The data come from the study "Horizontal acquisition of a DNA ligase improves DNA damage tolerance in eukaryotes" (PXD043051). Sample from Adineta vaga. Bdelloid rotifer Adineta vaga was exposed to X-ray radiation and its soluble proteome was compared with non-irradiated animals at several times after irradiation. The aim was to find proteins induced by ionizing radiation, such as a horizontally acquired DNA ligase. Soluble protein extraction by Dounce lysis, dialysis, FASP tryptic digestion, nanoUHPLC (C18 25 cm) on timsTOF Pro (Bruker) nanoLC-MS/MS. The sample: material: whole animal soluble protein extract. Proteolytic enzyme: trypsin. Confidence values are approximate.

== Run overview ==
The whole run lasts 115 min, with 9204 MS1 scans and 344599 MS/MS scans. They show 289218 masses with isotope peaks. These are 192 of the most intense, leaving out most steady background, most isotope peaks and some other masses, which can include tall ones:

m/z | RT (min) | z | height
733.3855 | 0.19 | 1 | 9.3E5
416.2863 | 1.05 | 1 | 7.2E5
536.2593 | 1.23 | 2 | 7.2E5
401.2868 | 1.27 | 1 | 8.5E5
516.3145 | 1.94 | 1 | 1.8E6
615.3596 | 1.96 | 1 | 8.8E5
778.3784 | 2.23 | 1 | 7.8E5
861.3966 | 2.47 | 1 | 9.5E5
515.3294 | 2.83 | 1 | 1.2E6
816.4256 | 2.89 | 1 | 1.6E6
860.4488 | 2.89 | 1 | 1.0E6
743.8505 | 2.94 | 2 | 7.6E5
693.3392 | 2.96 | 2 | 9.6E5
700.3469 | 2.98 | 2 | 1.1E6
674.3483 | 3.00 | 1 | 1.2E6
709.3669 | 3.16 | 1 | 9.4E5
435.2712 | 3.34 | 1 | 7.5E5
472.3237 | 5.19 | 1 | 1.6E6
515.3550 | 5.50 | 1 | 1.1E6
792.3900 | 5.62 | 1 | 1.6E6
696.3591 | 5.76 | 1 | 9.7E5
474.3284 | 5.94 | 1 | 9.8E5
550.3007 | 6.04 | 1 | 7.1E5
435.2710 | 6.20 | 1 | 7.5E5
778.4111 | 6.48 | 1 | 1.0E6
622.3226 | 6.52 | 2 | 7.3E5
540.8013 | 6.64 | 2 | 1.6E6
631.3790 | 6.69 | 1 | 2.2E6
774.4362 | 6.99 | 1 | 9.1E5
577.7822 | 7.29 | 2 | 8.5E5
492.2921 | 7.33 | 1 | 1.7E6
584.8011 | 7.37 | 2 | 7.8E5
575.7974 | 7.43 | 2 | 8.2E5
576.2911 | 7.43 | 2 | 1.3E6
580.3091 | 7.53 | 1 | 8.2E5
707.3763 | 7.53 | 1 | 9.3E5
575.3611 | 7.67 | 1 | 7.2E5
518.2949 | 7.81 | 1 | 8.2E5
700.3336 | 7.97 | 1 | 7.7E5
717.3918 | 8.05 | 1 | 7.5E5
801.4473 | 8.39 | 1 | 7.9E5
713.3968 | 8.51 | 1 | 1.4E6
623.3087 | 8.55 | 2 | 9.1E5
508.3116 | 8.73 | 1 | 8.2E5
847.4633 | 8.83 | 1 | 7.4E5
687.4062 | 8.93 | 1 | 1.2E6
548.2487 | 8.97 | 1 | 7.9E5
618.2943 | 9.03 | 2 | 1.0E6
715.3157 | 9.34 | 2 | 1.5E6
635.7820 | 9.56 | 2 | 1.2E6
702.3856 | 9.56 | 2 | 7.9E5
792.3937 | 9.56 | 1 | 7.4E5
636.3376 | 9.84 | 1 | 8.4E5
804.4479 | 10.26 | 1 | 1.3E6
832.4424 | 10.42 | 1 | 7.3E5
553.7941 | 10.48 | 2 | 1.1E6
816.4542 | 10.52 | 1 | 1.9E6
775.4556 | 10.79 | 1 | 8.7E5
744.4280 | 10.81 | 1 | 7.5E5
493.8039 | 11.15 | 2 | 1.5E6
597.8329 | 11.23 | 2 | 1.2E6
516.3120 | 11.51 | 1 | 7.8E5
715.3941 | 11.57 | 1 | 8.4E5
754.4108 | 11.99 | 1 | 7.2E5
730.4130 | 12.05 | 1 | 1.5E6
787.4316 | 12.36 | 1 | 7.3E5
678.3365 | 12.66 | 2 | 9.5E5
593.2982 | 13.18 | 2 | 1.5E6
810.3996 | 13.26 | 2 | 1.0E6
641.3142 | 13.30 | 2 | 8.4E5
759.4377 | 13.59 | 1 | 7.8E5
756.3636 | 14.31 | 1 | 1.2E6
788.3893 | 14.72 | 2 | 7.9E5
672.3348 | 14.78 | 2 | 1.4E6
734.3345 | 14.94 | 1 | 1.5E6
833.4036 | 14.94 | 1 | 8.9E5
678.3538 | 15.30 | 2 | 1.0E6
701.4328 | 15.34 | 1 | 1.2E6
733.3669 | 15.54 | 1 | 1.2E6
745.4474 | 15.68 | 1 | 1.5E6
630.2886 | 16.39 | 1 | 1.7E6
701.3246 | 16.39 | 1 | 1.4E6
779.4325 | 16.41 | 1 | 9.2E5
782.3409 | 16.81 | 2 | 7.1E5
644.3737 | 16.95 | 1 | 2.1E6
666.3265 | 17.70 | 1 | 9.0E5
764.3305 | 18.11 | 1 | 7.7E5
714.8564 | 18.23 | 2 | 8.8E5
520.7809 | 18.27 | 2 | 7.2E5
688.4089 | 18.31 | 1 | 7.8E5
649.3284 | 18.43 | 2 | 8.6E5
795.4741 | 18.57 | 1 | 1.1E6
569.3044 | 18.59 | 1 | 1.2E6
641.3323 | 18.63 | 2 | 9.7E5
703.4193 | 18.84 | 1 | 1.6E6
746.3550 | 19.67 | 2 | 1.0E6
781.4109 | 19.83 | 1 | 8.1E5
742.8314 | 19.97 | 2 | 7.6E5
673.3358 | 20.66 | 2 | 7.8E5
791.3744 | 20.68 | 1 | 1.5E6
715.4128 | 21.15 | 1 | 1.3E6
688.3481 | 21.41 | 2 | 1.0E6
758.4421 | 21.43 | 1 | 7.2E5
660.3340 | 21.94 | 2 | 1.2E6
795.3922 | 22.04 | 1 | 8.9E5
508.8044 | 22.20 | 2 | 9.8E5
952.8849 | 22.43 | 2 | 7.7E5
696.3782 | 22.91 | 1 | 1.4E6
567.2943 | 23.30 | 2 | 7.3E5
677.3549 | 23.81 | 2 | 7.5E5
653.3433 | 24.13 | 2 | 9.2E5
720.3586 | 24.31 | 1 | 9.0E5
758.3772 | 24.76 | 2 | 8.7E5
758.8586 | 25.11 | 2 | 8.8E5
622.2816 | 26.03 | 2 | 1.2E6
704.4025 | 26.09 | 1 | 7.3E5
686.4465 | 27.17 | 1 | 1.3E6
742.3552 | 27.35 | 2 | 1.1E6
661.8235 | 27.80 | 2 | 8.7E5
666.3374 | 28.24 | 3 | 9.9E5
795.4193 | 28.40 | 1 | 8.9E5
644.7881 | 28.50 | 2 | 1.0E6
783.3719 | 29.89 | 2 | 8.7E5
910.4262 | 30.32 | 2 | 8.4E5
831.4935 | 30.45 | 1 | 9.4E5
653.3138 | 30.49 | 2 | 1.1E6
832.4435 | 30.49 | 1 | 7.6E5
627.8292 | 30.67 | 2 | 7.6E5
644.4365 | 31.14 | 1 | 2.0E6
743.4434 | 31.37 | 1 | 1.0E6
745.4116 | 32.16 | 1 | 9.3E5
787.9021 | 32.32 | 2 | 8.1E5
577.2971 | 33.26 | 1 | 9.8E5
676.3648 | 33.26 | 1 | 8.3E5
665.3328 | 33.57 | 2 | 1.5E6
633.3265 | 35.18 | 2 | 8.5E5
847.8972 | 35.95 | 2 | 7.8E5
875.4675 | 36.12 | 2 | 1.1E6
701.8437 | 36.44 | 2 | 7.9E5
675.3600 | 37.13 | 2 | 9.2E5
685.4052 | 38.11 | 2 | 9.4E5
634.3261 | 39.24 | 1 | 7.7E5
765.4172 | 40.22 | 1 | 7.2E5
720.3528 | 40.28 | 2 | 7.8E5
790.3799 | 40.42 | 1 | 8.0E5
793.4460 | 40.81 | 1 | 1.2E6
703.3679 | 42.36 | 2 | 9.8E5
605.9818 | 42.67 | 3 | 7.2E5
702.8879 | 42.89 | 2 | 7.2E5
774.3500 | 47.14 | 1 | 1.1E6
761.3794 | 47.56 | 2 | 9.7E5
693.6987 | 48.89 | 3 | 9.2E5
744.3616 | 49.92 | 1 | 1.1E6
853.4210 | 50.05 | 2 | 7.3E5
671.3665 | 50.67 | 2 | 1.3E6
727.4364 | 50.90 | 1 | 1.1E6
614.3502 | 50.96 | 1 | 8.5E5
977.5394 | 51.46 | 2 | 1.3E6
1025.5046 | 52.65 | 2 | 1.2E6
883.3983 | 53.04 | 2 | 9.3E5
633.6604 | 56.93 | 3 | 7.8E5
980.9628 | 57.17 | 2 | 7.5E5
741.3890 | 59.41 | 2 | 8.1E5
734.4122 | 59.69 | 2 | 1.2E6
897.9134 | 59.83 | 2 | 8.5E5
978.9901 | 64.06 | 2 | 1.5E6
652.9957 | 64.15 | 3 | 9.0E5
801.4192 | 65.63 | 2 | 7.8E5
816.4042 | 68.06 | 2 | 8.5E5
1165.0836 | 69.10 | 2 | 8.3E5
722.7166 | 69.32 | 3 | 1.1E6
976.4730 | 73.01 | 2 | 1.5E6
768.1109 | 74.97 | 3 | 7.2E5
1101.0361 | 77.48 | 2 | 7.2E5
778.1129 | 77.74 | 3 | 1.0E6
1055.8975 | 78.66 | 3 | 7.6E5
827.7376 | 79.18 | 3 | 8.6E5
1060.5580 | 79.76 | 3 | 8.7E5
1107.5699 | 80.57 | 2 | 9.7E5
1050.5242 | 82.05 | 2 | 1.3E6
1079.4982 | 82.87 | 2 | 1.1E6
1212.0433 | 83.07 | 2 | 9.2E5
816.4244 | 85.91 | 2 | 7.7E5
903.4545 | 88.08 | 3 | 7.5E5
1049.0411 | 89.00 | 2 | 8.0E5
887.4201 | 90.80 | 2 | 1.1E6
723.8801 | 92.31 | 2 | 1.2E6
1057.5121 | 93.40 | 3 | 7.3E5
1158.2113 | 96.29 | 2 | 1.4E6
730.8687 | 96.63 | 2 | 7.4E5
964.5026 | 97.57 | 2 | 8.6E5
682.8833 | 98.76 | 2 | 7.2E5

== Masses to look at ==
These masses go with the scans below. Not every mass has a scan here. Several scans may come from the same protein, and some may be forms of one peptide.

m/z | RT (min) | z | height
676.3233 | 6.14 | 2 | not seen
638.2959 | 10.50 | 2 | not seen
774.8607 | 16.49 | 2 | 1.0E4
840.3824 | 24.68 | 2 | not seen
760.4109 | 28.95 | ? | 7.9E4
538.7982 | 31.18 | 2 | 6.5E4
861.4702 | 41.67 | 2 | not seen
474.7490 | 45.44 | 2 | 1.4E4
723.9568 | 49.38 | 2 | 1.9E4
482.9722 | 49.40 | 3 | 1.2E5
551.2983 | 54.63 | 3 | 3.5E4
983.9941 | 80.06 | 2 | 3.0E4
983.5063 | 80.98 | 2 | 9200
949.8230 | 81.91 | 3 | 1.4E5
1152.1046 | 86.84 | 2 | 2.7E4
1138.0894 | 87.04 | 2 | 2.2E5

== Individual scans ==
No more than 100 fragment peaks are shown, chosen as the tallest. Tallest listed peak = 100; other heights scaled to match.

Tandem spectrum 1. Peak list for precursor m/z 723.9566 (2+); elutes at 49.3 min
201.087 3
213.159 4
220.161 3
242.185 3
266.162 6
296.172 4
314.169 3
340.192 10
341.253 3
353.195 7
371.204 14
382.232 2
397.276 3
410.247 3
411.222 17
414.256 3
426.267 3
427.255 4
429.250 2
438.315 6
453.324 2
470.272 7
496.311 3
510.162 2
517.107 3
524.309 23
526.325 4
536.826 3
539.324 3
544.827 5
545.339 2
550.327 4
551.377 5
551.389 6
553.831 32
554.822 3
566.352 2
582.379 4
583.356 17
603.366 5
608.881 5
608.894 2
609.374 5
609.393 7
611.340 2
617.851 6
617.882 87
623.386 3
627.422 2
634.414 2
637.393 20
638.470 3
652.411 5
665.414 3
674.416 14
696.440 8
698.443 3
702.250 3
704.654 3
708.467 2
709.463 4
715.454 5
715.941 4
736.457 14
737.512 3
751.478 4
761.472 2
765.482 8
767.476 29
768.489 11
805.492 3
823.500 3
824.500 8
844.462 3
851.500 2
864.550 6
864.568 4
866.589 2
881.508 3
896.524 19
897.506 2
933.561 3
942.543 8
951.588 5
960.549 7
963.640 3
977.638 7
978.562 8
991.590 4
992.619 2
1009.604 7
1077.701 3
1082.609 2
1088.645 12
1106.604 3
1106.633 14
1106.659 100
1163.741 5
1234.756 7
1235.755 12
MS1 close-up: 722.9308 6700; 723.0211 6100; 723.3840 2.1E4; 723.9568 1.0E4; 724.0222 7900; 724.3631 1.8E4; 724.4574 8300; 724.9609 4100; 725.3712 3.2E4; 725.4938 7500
Marked peaks: none made
Proposed peptide: unknown

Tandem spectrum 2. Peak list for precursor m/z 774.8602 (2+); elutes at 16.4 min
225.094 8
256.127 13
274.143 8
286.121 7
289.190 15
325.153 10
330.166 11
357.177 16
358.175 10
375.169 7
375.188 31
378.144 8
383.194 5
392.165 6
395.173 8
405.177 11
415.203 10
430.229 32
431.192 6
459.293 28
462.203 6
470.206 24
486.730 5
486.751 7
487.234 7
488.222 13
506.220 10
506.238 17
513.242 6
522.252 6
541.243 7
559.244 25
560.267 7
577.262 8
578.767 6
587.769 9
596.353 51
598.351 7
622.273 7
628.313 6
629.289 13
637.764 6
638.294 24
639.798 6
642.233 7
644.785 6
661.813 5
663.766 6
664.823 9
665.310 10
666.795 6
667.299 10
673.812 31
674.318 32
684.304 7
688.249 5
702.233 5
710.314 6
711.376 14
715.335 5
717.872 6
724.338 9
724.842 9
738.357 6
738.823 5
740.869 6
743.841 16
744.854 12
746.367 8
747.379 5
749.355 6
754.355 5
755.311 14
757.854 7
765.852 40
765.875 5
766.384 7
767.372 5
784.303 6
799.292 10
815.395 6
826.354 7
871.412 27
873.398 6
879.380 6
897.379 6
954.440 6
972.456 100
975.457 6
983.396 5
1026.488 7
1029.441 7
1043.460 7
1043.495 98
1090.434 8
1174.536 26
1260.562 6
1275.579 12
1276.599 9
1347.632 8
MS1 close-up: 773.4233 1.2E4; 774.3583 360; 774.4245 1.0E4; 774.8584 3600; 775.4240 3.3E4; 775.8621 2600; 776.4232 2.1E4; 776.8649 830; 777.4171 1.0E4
Marked peaks: 289.19 -> y(3) | 459.29 -> y(5) | 596.35 -> y(6) | 711.38 -> y(7) | 871.41 -> y(8) | 972.46 -> y(9) | 486.73 -> y(9)++ | 1043.50 -> y(10) | 522.25 -> y(10)++ | 1174.54 -> y(11) | 587.77 -> y(11)++ | 1275.58 -> y(12) | 638.29 -> y(12)++ | 673.81 -> y(13)++ | 724.34 -> y(14)++ | 274.14 -> b(3) | 375.19 -> b(4) | 506.22 -> b(5) | 577.26 -> b(6) | 1090.43 -> b(10) | 954.44 -> y(9)-H2O | 513.24 -> y(10)-H2O++ | 578.77 -> y(11)-H2O++ | 629.29 -> y(12)-H2O++ | 665.31 -> y(13)-NH3++ | 715.34 -> y(14)-H2O++ | 256.13 -> b(3)-H2O | 357.18 -> b(4)-H2O | 488.22 -> b(5)-H2O | 765.85 -> p-H2O++ | 375.17 -> ATMA internal | 405.18 -> TATM internal | 674.32 -> y(13)++ iso1 | 724.84 -> y(14)++ iso1
Proposed peptide: TTATMATC[+57.0215]DHGIAAK
Confidence: very high
Protein: Uncharacterized protein (BJG266_LOCUS12084, A0A819BJF5, Adineta steineri)

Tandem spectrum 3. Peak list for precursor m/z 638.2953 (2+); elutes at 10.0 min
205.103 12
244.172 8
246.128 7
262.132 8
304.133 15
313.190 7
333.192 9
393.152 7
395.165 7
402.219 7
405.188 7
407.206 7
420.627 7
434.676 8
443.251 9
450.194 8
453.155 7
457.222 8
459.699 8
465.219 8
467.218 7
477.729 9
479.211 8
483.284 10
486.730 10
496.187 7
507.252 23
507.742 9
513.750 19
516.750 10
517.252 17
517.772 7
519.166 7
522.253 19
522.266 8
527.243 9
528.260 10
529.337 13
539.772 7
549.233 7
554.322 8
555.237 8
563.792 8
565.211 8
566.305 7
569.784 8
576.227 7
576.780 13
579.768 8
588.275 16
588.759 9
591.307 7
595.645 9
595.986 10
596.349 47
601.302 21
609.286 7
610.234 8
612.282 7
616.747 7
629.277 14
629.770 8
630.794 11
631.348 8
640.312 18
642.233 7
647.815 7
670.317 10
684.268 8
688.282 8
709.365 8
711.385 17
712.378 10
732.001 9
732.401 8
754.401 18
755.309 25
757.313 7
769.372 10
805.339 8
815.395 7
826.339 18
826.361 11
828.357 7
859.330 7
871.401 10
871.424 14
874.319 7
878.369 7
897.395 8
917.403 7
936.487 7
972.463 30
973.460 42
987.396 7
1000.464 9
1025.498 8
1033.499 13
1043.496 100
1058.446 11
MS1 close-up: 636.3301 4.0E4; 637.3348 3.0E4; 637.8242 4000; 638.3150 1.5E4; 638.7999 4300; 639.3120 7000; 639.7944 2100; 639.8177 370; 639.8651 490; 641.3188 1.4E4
Against scan 2, the neutral mass is about 273.13 Da lighter. Recurring here: that scan's y(6), y(7), y(8), y(9), y(9)++, y(10) and y(10)++. Shifted by that mass: that scan's b(6) to 304.13 (b(3) here).
Marked peaks: 596.35 -> y(6) | 711.39 -> y(7) | 871.40 -> y(8) | 972.46 -> y(9) | 486.73 -> y(9)++ | 1043.50 -> y(10) | 522.25 -> y(10)++ | 304.13 -> b(3) | 405.19 -> b(4) | 565.21 -> b(5) | 874.32 -> b(8) | 987.40 -> b(9) | 1058.45 -> b(10) | 477.73 -> y(9)-H2O++ | 1025.50 -> y(10)-H2O | 205.10 -> a(2) | 629.28 -> p-H2O++ | 629.77 -> p-NH3++ | 313.19 -> GIAA internal
Proposed peptide: TMATC[+57.0215]DHGIAAK
Confidence: very high
Protein: Uncharacterized protein (BJG266_LOCUS12084, A0A819BJF5, Adineta steineri)

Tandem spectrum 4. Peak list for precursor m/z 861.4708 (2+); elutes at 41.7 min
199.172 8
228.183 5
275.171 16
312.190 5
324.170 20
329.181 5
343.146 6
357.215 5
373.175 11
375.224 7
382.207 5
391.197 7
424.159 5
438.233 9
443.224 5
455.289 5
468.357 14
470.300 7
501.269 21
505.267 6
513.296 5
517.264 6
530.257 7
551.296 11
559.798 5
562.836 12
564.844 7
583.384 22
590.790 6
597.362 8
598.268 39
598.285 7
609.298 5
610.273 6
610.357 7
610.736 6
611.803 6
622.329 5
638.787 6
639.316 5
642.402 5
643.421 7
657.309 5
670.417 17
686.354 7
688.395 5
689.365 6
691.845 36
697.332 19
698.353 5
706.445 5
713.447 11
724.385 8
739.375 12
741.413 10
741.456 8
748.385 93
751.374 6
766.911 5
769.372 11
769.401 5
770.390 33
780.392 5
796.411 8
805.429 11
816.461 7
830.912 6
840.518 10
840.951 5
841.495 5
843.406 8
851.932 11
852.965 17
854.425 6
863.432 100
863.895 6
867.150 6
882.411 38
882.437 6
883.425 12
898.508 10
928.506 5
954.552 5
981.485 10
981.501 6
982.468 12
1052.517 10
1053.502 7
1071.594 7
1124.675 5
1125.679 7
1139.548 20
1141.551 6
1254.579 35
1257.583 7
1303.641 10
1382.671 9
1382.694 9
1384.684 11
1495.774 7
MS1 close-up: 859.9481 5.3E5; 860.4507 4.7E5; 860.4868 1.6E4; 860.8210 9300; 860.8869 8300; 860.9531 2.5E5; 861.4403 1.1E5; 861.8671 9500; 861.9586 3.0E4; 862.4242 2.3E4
Marked peaks: 275.17 -> y(3) | 438.23 -> y(4) | 598.27 -> y(5) | 697.33 -> y(6) | 882.41 -> y(8) | 981.49 -> y(9) | 1052.52 -> y(10) | 1139.55 -> y(11) | 1254.58 -> y(12) | 1382.67 -> y(13) | 691.85 -> y(13)++ | 1495.77 -> y(14) | 748.39 -> y(14)++ | 468.36 -> b(4) | 583.38 -> b(5) | 670.42 -> b(6) | 741.46 -> b(7) | 840.52 -> b(8) | 954.55 -> b(9) | 513.30 -> b(10)++ | 1124.68 -> b(11) | 562.84 -> b(11)++ | 724.39 -> b(13)++ | 739.38 -> y(14)-H2O++ | 796.41 -> y(15)-NH3++ | 852.97 -> p-NH3++ | 357.22 -> IKD internal | 373.18 -> DSAV internal | 470.30 -> IIKD internal
Proposed peptide: IIIKDSAVNAVC[+57.0215]YGAK
Confidence: very high
Protein: Uncharacterized protein (BJG266_LOCUS12084, A0A819BJF5, Adineta steineri)

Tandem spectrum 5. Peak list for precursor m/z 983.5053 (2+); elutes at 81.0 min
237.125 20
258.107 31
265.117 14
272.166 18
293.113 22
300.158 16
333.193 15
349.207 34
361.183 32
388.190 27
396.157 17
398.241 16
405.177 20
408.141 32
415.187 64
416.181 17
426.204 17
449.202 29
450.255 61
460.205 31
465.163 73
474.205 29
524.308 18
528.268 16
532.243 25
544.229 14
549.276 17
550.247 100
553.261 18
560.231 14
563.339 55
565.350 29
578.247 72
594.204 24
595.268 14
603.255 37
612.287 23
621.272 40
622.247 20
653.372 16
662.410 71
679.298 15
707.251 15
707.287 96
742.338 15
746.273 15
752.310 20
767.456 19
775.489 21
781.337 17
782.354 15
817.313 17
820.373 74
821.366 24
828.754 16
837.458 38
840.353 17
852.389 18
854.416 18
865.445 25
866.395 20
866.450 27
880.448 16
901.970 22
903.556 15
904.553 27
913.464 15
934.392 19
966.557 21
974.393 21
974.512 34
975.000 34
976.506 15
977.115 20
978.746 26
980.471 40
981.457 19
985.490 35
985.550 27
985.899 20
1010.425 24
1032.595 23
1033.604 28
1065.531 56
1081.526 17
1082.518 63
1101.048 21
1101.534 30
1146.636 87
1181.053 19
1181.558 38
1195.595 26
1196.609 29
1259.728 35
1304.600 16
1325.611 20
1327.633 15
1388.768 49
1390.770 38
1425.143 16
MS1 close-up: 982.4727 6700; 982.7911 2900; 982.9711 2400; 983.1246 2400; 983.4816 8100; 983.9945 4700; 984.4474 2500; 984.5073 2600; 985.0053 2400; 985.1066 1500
Marked peaks: 349.21 -> y(3) | 450.26 -> y(4) | 563.34 -> y(5) | 662.41 -> y(6) | 775.49 -> y(7) | 903.56 -> y(8) | 1032.60 -> y(9) | 1146.64 -> y(10) | 1259.73 -> y(11) | 1388.77 -> y(12) | 837.46 -> y(15)++ | 901.97 -> y(16)++ | 293.11 -> b(2) | 408.14 -> b(3) | 465.16 -> b(4) | 578.25 -> b(5) | 707.29 -> b(6) | 820.37 -> b(7) | 1304.60 -> b(11) | 560.23 -> b(5)-H2O | 265.12 -> a(2) | 550.25 -> a(5) | 679.30 -> a(6) | 974.51 -> p-H2O++ | 975.00 -> p-NH3++ | 300.16 -> GIE internal | 1033.60 -> y(9) iso1
Proposed peptide: YEDGIEINEQIVITTTK
Confidence: very high
Protein: Uncharacterized protein (BJG266_LOCUS12084, A0A819BJF5, Adineta steineri)

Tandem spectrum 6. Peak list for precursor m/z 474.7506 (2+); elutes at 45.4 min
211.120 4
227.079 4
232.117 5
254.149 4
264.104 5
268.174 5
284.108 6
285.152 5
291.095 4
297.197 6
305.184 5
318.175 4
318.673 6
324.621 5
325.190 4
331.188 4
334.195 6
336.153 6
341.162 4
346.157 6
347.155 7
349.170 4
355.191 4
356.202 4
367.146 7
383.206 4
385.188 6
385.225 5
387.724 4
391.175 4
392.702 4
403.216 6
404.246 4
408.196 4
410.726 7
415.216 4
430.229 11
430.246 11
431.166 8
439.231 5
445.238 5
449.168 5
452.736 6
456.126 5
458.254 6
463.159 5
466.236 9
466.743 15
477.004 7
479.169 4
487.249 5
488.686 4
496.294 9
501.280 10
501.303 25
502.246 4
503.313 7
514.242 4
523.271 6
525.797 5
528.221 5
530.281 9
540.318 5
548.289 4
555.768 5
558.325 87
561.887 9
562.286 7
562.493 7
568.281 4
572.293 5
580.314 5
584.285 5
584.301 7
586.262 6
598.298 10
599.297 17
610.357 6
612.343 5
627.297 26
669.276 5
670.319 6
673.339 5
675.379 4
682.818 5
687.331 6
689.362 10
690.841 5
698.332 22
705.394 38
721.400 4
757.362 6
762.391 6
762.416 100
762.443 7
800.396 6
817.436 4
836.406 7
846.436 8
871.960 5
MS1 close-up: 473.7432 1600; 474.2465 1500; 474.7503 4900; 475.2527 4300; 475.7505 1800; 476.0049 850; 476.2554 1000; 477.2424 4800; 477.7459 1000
Marked peaks: 305.18 -> y(3) | 501.30 -> y(5) | 558.33 -> y(6) | 705.39 -> y(7) | 762.42 -> y(8) | 391.18 -> b(3) | 540.32 -> y(6)-H2O | 466.24 -> p-NH3++ | 254.15 -> GPV internal | 325.19 -> GPVA internal
Proposed peptide: WGFGPVASK
Confidence: high
Protein: Uncharacterized protein (BJG266_LOCUS12084, A0A819BJF5, Adineta steineri)

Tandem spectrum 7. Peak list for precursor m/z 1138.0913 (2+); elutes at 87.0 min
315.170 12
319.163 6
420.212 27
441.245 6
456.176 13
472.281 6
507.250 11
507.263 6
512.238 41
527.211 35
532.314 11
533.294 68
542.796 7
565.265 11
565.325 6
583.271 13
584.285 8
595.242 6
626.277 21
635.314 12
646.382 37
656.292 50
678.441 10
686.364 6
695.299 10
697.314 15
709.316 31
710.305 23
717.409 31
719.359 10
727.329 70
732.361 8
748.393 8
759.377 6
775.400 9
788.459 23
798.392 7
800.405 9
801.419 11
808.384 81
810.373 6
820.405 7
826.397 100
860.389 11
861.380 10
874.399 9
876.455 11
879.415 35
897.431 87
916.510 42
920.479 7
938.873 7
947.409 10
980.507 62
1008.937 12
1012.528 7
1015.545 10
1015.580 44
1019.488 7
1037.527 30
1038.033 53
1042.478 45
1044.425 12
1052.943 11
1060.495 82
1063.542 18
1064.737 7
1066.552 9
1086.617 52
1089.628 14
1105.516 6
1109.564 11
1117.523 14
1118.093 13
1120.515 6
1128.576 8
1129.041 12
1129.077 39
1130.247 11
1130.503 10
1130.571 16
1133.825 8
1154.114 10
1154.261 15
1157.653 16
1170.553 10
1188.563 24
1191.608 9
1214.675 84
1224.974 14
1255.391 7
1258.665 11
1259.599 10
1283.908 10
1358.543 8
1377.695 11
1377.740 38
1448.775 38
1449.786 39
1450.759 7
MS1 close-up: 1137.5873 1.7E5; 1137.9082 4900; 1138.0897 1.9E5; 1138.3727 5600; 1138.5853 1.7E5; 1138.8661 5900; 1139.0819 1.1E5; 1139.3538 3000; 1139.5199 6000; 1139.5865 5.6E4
Marked peaks: 319.16 -> y(3) | 420.21 -> y(4) | 533.29 -> y(5) | 646.38 -> y(6) | 717.41 -> y(7) | 788.46 -> y(8) | 916.51 -> y(9) | 1015.58 -> y(10) | 1086.62 -> y(11) | 1157.65 -> y(12) | 1214.68 -> y(13) | 1377.74 -> y(14) | 1448.78 -> y(15) | 980.51 -> y(20)++ | 1037.53 -> y(21)++ | 315.17 -> b(3) | 656.29 -> b(6) | 727.33 -> b(7) | 826.40 -> b(8) | 897.43 -> b(9) | 1060.50 -> b(10) | 1117.52 -> b(11) | 1188.56 -> b(12) | 1259.60 -> b(13) | 709.32 -> b(7)-H2O | 710.31 -> b(7)-NH3 | 808.38 -> b(8)-H2O | 879.42 -> b(9)-H2O | 1042.48 -> b(10)-H2O | 1170.55 -> b(12)-H2O | 1128.58 -> p-H2O++ | 1129.08 -> p-NH3++ | 456.18 -> NPDE internal | 512.24 -> PDEAV internal | 583.27 -> PDEAVA internal | 1038.03 -> y(21)++ iso1 | 1449.79 -> y(15) iso1
Proposed peptide: SINPDEAVAYGAAVQAAILTGDK selected as M+1
Confidence: high
Protein: Heat shock protein 70 (XAT740_LOCUS32156, A0A815IB00, Adineta ricciae)

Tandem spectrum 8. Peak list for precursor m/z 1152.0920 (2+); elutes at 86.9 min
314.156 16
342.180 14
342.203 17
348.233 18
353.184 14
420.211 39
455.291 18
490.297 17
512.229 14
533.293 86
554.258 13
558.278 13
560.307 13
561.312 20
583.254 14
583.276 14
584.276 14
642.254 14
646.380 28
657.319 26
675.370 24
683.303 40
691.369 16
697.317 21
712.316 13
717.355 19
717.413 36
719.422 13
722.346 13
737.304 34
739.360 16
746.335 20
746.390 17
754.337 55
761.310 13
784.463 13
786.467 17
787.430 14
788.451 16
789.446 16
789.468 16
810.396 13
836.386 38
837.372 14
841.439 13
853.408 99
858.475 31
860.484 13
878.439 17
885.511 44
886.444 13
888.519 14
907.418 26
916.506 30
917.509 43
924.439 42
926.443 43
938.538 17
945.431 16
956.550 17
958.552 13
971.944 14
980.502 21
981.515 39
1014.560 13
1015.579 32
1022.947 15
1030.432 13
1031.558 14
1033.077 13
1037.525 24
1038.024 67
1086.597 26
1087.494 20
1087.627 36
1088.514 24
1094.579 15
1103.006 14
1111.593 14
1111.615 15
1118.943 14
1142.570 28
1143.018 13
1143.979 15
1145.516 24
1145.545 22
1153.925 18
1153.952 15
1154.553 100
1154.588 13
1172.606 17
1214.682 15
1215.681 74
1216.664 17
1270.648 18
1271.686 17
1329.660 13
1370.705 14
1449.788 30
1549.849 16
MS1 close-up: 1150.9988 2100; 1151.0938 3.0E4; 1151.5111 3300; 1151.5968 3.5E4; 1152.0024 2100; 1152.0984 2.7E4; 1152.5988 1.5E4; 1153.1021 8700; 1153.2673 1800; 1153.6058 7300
Marked peaks: none made
Proposed peptide: unidentified

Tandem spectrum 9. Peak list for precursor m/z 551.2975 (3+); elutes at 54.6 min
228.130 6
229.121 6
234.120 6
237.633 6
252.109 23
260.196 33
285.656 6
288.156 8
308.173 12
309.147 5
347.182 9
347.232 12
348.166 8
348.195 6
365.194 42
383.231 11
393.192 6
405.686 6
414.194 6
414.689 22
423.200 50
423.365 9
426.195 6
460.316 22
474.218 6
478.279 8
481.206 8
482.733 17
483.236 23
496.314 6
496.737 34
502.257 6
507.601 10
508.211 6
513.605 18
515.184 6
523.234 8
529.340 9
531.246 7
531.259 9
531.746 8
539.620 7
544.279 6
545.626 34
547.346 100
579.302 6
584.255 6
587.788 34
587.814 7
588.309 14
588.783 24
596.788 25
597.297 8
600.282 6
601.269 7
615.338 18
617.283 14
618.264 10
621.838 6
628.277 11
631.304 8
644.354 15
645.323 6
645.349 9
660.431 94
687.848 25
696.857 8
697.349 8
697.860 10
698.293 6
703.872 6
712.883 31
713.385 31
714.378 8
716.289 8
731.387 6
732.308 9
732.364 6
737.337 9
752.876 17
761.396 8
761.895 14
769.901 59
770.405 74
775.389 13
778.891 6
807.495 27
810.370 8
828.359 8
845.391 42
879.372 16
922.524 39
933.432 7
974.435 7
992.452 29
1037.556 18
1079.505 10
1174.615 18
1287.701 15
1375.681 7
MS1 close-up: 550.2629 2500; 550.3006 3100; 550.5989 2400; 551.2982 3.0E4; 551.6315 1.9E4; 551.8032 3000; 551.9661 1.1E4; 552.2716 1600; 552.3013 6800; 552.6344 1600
Marked peaks: 260.20 -> y(2) | 460.32 -> y(4) | 660.43 -> y(6) | 712.88 -> y(13)++ | 769.90 -> y(15)++ | 513.61 -> y(15)+++ | 228.13 -> b(3) | 992.45 -> b(10) | 1079.51 -> b(11) | 703.87 -> y(13)-H2O++ | 761.40 -> y(15)-NH3++ | 1375.68 -> b(14)-NH3 | 545.63 -> p-NH3+++ | 713.39 -> y(13)++ iso1 | 761.90 -> y(15)-NH3++ iso1 | 770.41 -> y(15)++ iso1
Proposed peptide: LGGNYDLTGTSIVTIK
Confidence: low
Protein: Ubiquitin carboxyl-terminal hydrolase 36 (OXD698_LOCUS24114, A0A819HRM7, Adineta steineri), if the peptide is right

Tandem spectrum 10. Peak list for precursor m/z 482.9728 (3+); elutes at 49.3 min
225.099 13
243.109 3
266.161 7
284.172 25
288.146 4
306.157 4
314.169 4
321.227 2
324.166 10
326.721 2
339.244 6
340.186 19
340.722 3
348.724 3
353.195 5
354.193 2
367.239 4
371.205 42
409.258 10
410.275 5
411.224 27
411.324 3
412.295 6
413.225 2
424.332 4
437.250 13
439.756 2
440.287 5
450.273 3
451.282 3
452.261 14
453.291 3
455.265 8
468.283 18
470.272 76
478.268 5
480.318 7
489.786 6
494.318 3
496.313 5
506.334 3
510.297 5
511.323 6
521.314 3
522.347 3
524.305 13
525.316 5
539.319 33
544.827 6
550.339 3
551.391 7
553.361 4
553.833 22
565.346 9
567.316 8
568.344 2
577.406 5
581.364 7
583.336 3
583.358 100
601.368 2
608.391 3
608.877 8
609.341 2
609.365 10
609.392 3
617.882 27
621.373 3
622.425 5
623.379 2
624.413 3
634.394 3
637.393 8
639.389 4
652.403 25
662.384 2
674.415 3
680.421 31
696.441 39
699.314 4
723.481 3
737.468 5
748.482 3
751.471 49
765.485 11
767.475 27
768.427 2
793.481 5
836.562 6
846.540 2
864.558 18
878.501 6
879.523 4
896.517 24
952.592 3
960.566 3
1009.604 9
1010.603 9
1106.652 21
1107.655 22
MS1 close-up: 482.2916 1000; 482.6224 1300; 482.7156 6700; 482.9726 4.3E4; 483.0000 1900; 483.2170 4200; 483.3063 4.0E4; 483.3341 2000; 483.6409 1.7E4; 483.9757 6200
Marked peaks: 284.17 -> y(2) | 371.21 -> y(3) | 470.27 -> y(4) | 583.36 -> y(5) | 696.44 -> y(6) | 348.72 -> y(6)++ | 767.48 -> y(7) | 896.52 -> y(8) | 1009.60 -> y(9) | 1106.65 -> y(10) | 553.83 -> y(10)++ | 674.42 -> y(12)++ | 551.39 -> b(5) | 340.72 -> b(6)++ | 751.47 -> b(7) | 864.56 -> b(8) | 266.16 -> y(2)-H2O | 353.20 -> y(3)-H2O | 452.26 -> y(4)-H2O | 565.35 -> y(5)-H2O | 878.50 -> y(8)-H2O | 439.76 -> y(8)-H2O++ | 544.83 -> y(10)-H2O++ | 367.24 -> b(7)-H2O++ | 846.54 -> b(8)-H2O | 480.32 -> b(9)-H2O++ | 723.48 -> a(7) | 836.56 -> a(8) | 225.10 -> SH internal | 306.16 -> VSH-H2O internal | 314.17 -> LEA internal | 324.17 -> VSH internal | 340.19 -> PLE internal | 411.22 -> PLEA internal | 437.25 -> LVSH internal | 524.31 -> PLEAL internal | 637.39 -> PLEALL internal | 1010.60 -> y(9) iso1 | 1107.66 -> y(10) iso1
Proposed peptide: VVK[+14.0157]PLEALLVSHK
Confidence: low
Protein: Uncharacterized protein (BJG266_LOCUS12084, A0A819BJF5, Adineta steineri), if the peptide is right

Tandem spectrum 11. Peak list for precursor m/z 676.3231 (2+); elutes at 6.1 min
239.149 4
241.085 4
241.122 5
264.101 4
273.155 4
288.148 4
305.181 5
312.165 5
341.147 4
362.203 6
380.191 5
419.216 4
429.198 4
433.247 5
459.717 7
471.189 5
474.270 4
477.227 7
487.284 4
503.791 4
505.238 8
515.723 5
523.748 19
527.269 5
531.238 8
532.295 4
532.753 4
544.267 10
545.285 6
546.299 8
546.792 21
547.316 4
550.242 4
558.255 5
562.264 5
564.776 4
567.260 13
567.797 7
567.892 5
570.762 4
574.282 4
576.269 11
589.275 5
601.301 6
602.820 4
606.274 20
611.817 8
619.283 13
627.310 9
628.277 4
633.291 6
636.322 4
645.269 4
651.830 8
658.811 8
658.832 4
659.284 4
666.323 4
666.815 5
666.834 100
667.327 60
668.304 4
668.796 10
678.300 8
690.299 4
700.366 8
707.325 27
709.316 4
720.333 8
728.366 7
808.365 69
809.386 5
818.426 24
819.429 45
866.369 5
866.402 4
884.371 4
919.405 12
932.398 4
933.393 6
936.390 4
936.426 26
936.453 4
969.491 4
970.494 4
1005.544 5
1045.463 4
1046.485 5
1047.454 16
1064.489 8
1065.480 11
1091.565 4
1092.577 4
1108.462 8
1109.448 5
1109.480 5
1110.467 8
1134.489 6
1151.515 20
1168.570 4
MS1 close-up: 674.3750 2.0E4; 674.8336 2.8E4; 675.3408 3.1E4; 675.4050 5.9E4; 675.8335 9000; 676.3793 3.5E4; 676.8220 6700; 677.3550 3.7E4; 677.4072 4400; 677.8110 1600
Marked peaks: none made
Proposed peptide: unknown

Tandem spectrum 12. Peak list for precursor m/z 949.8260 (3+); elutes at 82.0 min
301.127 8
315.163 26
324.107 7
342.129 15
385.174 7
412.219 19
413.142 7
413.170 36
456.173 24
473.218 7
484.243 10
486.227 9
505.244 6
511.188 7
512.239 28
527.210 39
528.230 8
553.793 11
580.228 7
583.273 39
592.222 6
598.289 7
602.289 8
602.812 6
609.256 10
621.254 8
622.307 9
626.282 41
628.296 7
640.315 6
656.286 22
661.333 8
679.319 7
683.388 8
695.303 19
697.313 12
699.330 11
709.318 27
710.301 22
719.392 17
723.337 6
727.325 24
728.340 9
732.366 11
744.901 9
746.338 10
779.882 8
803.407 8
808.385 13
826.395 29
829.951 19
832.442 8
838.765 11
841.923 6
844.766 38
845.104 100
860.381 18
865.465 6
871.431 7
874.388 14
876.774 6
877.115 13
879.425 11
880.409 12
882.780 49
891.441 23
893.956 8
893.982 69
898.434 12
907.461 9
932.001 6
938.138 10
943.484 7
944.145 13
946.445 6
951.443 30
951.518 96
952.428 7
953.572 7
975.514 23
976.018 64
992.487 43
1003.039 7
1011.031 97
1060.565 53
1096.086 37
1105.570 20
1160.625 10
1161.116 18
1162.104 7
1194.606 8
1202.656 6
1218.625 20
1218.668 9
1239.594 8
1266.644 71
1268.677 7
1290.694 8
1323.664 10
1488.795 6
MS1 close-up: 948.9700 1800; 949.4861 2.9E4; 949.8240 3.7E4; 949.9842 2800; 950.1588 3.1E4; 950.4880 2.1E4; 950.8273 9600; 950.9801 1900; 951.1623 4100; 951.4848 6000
Marked peaks: 719.39 -> y(6) | 891.44 -> y(8) | 992.49 -> y(9) | 1105.57 -> y(10) | 1218.67 -> y(11) | 1488.80 -> y(14) | 744.90 -> y(14)++ | 829.95 -> y(16)++ | 865.47 -> y(17)++ | 893.98 -> y(18)++ | 975.51 -> y(19)++ | 1011.03 -> y(20)++ | 1060.57 -> y(21)++ | 1096.09 -> y(22)++ | 1266.64 -> y(25)++ | 844.77 -> y(25)+++ | 1323.66 -> y(26)++ | 882.78 -> y(26)+++ | 315.16 -> b(3) | 412.22 -> b(4) | 656.29 -> b(6) | 727.33 -> b(7) | 826.40 -> b(8) | 709.32 -> b(7)-H2O | 710.30 -> b(7)-NH3 | 808.39 -> b(8)-H2O | 879.43 -> b(9)-H2O | 880.41 -> b(9)-NH3 | 628.30 -> a(6) | 699.33 -> a(7) | 943.48 -> p-H2O+++ | 342.13 -> PDE internal | 413.17 -> PDEA internal | 456.17 -> NPDE internal | 512.24 -> PDEAV internal | 583.27 -> PDEAVA internal | 845.10 -> y(25)+++ iso1 | 976.02 -> y(19)++ iso1
Proposed peptide: SINPDEAVAYGAAVQAAILTGDKSEEVK selected as M+1
Confidence: high
Protein: a variant or close relative of Heat shock protein 70 (XAT740_LOCUS32156, A0A815IB00, Adineta ricciae)

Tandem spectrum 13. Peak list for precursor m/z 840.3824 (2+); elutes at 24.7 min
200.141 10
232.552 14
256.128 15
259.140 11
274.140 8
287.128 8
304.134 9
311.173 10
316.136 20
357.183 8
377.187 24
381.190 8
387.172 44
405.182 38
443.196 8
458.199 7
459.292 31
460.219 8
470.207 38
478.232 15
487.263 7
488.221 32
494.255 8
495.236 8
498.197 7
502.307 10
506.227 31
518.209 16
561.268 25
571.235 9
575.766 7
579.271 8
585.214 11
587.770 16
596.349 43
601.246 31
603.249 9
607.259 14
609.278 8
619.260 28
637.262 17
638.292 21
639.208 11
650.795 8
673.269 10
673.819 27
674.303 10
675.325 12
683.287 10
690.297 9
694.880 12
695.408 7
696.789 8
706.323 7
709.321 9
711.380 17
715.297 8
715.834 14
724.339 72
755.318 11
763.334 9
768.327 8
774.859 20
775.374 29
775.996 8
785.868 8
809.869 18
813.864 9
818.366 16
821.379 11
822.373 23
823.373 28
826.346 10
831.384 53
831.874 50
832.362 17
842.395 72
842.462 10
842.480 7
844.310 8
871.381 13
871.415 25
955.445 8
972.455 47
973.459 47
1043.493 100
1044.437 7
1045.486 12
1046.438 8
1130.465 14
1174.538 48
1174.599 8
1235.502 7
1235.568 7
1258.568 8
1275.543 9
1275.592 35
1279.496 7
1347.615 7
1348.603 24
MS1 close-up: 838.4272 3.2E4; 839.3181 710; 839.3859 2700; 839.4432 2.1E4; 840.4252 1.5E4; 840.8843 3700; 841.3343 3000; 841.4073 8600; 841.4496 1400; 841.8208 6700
Against scan 2, this peptide measures about 131.04 Da heavier. The peaks in common include that scan's y(9), y(10), y(11), y(11)++, y(12), y(12)++, y(13)++ and y(14)++. Moved by the same mass: that scan's b(3) to 405.18 (b(4) here), b(4) to 506.23 (b(5) here), b(5) to 637.26 (b(6) here).
Marked peaks: 459.29 -> y(5) | 596.35 -> y(6) | 711.38 -> y(7) | 871.42 -> y(8) | 972.46 -> y(9) | 1043.49 -> y(10) | 1174.54 -> y(11) | 587.77 -> y(11)++ | 1275.59 -> y(12) | 638.29 -> y(12)++ | 673.82 -> y(13)++ | 724.34 -> y(14)++ | 774.86 -> y(15)++ | 405.18 -> b(4) | 506.23 -> b(5) | 637.26 -> b(6) | 200.14 -> y(2)-H2O | 955.45 -> y(9)-NH3 | 1258.57 -> y(12)-NH3 | 715.83 -> y(14)-NH3++ | 316.14 -> b(3)-H2O | 387.17 -> b(4)-H2O | 488.22 -> b(5)-H2O | 619.26 -> b(6)-H2O | 690.30 -> b(7)-H2O | 377.19 -> a(4) | 478.23 -> a(5) | 831.38 -> p-H2O++ | 831.87 -> p-NH3++ | 256.13 -> TTA-H2O internal | 274.14 -> TTA internal | 304.13 -> ATM internal | 973.46 -> y(9) iso1
Proposed peptide: MTTATMATC[+57.0215]DHGIAAK
Confidence: very high
Protein: Uncharacterized protein (BJG266_LOCUS12084, A0A819BJF5, Adineta steineri)

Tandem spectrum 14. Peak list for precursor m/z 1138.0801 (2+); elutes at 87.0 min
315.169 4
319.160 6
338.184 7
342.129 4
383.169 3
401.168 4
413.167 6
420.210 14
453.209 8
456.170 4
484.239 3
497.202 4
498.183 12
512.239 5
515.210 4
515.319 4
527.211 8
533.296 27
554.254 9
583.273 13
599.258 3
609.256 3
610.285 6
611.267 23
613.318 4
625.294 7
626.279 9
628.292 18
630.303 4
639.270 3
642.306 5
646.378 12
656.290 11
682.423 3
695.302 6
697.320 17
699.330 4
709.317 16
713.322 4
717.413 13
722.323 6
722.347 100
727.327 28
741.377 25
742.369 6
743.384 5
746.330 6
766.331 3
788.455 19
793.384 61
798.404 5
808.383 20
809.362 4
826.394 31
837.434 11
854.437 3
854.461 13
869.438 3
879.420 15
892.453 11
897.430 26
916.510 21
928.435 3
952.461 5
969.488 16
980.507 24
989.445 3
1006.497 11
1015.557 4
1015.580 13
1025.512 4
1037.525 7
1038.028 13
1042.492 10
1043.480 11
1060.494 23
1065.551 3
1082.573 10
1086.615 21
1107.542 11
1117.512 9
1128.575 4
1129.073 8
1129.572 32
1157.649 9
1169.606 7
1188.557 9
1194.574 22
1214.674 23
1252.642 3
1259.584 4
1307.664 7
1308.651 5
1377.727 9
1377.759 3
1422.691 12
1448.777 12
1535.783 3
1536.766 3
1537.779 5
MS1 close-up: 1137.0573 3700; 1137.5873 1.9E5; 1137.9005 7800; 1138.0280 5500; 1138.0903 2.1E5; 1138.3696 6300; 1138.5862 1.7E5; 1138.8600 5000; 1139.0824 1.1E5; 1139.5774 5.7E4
Marked peaks: 319.16 -> y(3) | 420.21 -> y(4) | 533.30 -> y(5) | 646.38 -> y(6) | 717.41 -> y(7) | 788.46 -> y(8) | 916.51 -> y(9) | 1015.58 -> y(10) | 1086.62 -> y(11) | 1157.65 -> y(12) | 1214.67 -> y(13) | 1377.73 -> y(14) | 1448.78 -> y(15) | 980.51 -> y(20)++ | 1037.53 -> y(21)++ | 315.17 -> b(3) | 656.29 -> b(6) | 727.33 -> b(7) | 826.39 -> b(8) | 897.43 -> b(9) | 1060.49 -> b(10) | 1117.51 -> b(11) | 1188.56 -> b(12) | 1259.58 -> b(13) | 639.27 -> b(6)-NH3 | 709.32 -> b(7)-H2O | 808.38 -> b(8)-H2O | 809.36 -> b(8)-NH3 | 879.42 -> b(9)-H2O | 1042.49 -> b(10)-H2O | 1043.48 -> b(10)-NH3 | 628.29 -> a(6) | 699.33 -> a(7) | 798.40 -> a(8) | 869.44 -> a(9) | 1128.58 -> p-H2O++ | 1129.07 -> p-NH3++ | 342.13 -> PDE internal | 413.17 -> PDEA internal | 456.17 -> NPDE internal | 512.24 -> PDEAV internal | 583.27 -> PDEAVA internal | 1038.03 -> y(21)++ iso1 | 1129.57 -> p-NH3++ iso1
Proposed peptide: SINPDEAVAYGAAVQAAILTGDK selected as M+1
Confidence: high
Protein: Heat shock protein 70 (XAT740_LOCUS32156, A0A815IB00, Adineta ricciae)

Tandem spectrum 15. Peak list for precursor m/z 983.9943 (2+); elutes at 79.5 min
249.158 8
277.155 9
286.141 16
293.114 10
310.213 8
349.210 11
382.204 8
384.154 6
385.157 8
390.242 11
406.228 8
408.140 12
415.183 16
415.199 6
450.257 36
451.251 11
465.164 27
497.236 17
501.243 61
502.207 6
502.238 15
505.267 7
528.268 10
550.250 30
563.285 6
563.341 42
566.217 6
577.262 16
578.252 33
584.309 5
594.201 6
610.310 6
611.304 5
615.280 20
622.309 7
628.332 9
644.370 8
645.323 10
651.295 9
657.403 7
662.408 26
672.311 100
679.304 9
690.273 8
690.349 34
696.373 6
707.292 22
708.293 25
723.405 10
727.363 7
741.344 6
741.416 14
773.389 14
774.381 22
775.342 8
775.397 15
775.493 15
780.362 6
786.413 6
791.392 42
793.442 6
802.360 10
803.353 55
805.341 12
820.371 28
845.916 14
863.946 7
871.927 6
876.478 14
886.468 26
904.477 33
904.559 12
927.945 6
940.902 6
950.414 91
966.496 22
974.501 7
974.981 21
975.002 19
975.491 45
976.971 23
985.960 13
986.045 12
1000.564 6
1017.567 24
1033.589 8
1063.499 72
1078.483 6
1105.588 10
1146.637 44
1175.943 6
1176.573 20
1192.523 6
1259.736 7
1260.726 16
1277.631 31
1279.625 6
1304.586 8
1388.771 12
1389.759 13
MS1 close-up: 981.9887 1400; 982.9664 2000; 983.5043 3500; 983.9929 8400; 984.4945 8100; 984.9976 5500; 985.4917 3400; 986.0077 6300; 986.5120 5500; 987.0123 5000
Marked peaks: 349.21 -> y(3) | 450.26 -> y(4) | 563.34 -> y(5) | 662.41 -> y(6) | 775.49 -> y(7) | 1146.64 -> y(10) | 1259.74 -> y(11) | 1388.77 -> y(12) | 293.11 -> b(2) | 408.14 -> b(3) | 465.16 -> b(4) | 578.25 -> b(5) | 707.29 -> b(6) | 820.37 -> b(7) | 1304.59 -> b(11) | 802.36 -> b(7)-H2O | 550.25 -> a(5) | 974.50 -> p-H2O++ | 974.98 -> p-NH3++ | 286.14 -> DGI internal | 415.18 -> EDGI internal | 708.29 -> b(6) iso1 | 975.00 -> p-H2O++ iso1 | 975.49 -> p-NH3++ iso1
Proposed peptide: YEDGIEINEQIVITTTK selected as M+1
Confidence: low
Alternative assignments: YEDGIEINEQ[+0.9840]IVITTTK (very low); YEDGIEIN[+0.9840]EQIVITTTK (very low)
Protein: Uncharacterized protein (BJG266_LOCUS12084, A0A819BJF5, Adineta steineri)

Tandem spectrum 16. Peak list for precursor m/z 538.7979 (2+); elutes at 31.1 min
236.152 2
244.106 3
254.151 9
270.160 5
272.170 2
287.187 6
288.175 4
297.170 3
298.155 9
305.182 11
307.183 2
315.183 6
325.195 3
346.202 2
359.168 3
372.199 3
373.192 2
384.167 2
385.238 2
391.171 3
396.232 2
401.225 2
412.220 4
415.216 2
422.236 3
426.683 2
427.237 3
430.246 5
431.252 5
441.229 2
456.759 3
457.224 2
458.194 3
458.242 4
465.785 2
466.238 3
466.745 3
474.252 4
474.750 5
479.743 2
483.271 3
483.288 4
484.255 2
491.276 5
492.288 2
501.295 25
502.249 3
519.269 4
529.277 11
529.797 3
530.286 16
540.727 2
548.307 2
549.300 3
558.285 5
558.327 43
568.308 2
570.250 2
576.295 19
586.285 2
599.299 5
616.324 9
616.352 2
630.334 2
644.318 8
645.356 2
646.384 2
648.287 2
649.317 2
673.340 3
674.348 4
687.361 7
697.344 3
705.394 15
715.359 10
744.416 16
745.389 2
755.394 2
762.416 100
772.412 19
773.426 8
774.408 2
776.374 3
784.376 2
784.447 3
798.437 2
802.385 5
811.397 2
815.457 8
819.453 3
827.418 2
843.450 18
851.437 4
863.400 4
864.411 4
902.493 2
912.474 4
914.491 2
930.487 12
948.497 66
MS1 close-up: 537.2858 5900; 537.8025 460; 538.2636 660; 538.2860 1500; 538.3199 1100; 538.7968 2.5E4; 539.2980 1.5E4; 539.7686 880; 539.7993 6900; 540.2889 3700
Compared with scan 6, the neutral mass is about 128.09 Da heavier. The peaks in common include that scan's y(3), y(5), y(6), y(7) and y(8). Moved by the same mass: that scan's b(3) to 519.27 (b(4) here).
Marked peaks: 305.18 -> y(3) | 501.30 -> y(5) | 558.33 -> y(6) | 705.39 -> y(7) | 762.42 -> y(8) | 948.50 -> y(9) | 474.75 -> y(9)++ | 315.18 -> b(2) | 372.20 -> b(3) | 519.27 -> b(4) | 576.30 -> b(5) | 673.34 -> b(6) | 772.41 -> b(7) | 843.45 -> b(8) | 422.24 -> b(8)++ | 930.49 -> b(9) | 483.29 -> y(5)-H2O | 744.42 -> y(8)-H2O | 745.39 -> y(8)-NH3 | 373.19 -> y(8)-NH3++ | 466.24 -> y(9)-NH3++ | 297.17 -> b(2)-H2O | 298.16 -> b(2)-NH3 | 502.25 -> b(4)-NH3 | 558.29 -> b(5)-H2O | 755.39 -> b(7)-NH3 | 912.47 -> b(9)-H2O | 457.22 -> b(9)-NH3++ | 287.19 -> a(2) | 491.28 -> a(4) | 645.36 -> a(6) | 815.46 -> a(8) | 902.49 -> a(9) | 529.80 -> p-H2O++ | 530.29 -> p-NH3++ | 244.11 -> WG internal | 254.15 -> GPV internal
Proposed peptide: KWGFGPVASK
Confidence: very high
Protein: Uncharacterized protein (BJG266_LOCUS12084, A0A819BJF5, Adineta steineri)

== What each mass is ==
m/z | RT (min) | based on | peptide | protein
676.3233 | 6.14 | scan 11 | unknown | -
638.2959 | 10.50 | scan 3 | TMATC[+57.0215]DHGIAAK | Uncharacterized protein (A0A819BJF5)
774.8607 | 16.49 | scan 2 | TTATMATC[+57.0215]DHGIAAK | Uncharacterized protein (A0A819BJF5)
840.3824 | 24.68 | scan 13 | MTTATMATC[+57.0215]DHGIAAK | Uncharacterized protein (A0A819BJF5)
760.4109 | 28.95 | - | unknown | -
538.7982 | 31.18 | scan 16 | KWGFGPVASK | Uncharacterized protein (A0A819BJF5)
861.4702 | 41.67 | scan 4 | IIIKDSAVNAVC[+57.0215]YGAK | Uncharacterized protein (A0A819BJF5)
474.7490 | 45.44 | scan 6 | WGFGPVASK | Uncharacterized protein (A0A819BJF5)
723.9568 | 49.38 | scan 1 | unknown | -
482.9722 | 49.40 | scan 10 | VVK[+14.0157]PLEALLVSHK (uncertain) | Uncharacterized protein (A0A819BJF5), if the peptide is right
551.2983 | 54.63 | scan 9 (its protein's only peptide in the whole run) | LGGNYDLTGTSIVTIK (only a guess) | Ubiquitin carboxyl-terminal hydrolase 36 (A0A819HRM7), if the peptide is right (rests on one peptide)
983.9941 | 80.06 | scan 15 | YEDGIEINEQIVITTTK selected as M+1 (modification uncertain) | Uncharacterized protein (A0A819BJF5)
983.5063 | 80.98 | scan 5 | YEDGIEINEQIVITTTK | Uncharacterized protein (A0A819BJF5)
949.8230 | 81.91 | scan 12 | SINPDEAVAYGAAVQAAILTGDKSEEVK selected as M+1 | a variant or close relative of Heat shock protein 70 (A0A815IB00)
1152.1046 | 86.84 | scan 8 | unknown | -
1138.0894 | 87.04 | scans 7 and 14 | SINPDEAVAYGAAVQAAILTGDK selected as M+1 | Heat shock protein 70 (A0A815IB00)

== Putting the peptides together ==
- Scans 2, 3, 4, 5, 6, 13, 15 and 16: 7 peptides of Uncharacterized protein (BJG266_LOCUS12084, A0A819BJF5, Adineta steineri). These scans cover residues 282-297, 306-322, 333-348 and 362-371 of its 479 residues. Scan 10 may belong here too.
- Scans 7, 12 and 14: 2 peptides of Heat shock protein 70 (XAT740_LOCUS32156, A0A815IB00, Adineta ricciae) or of its close relatives.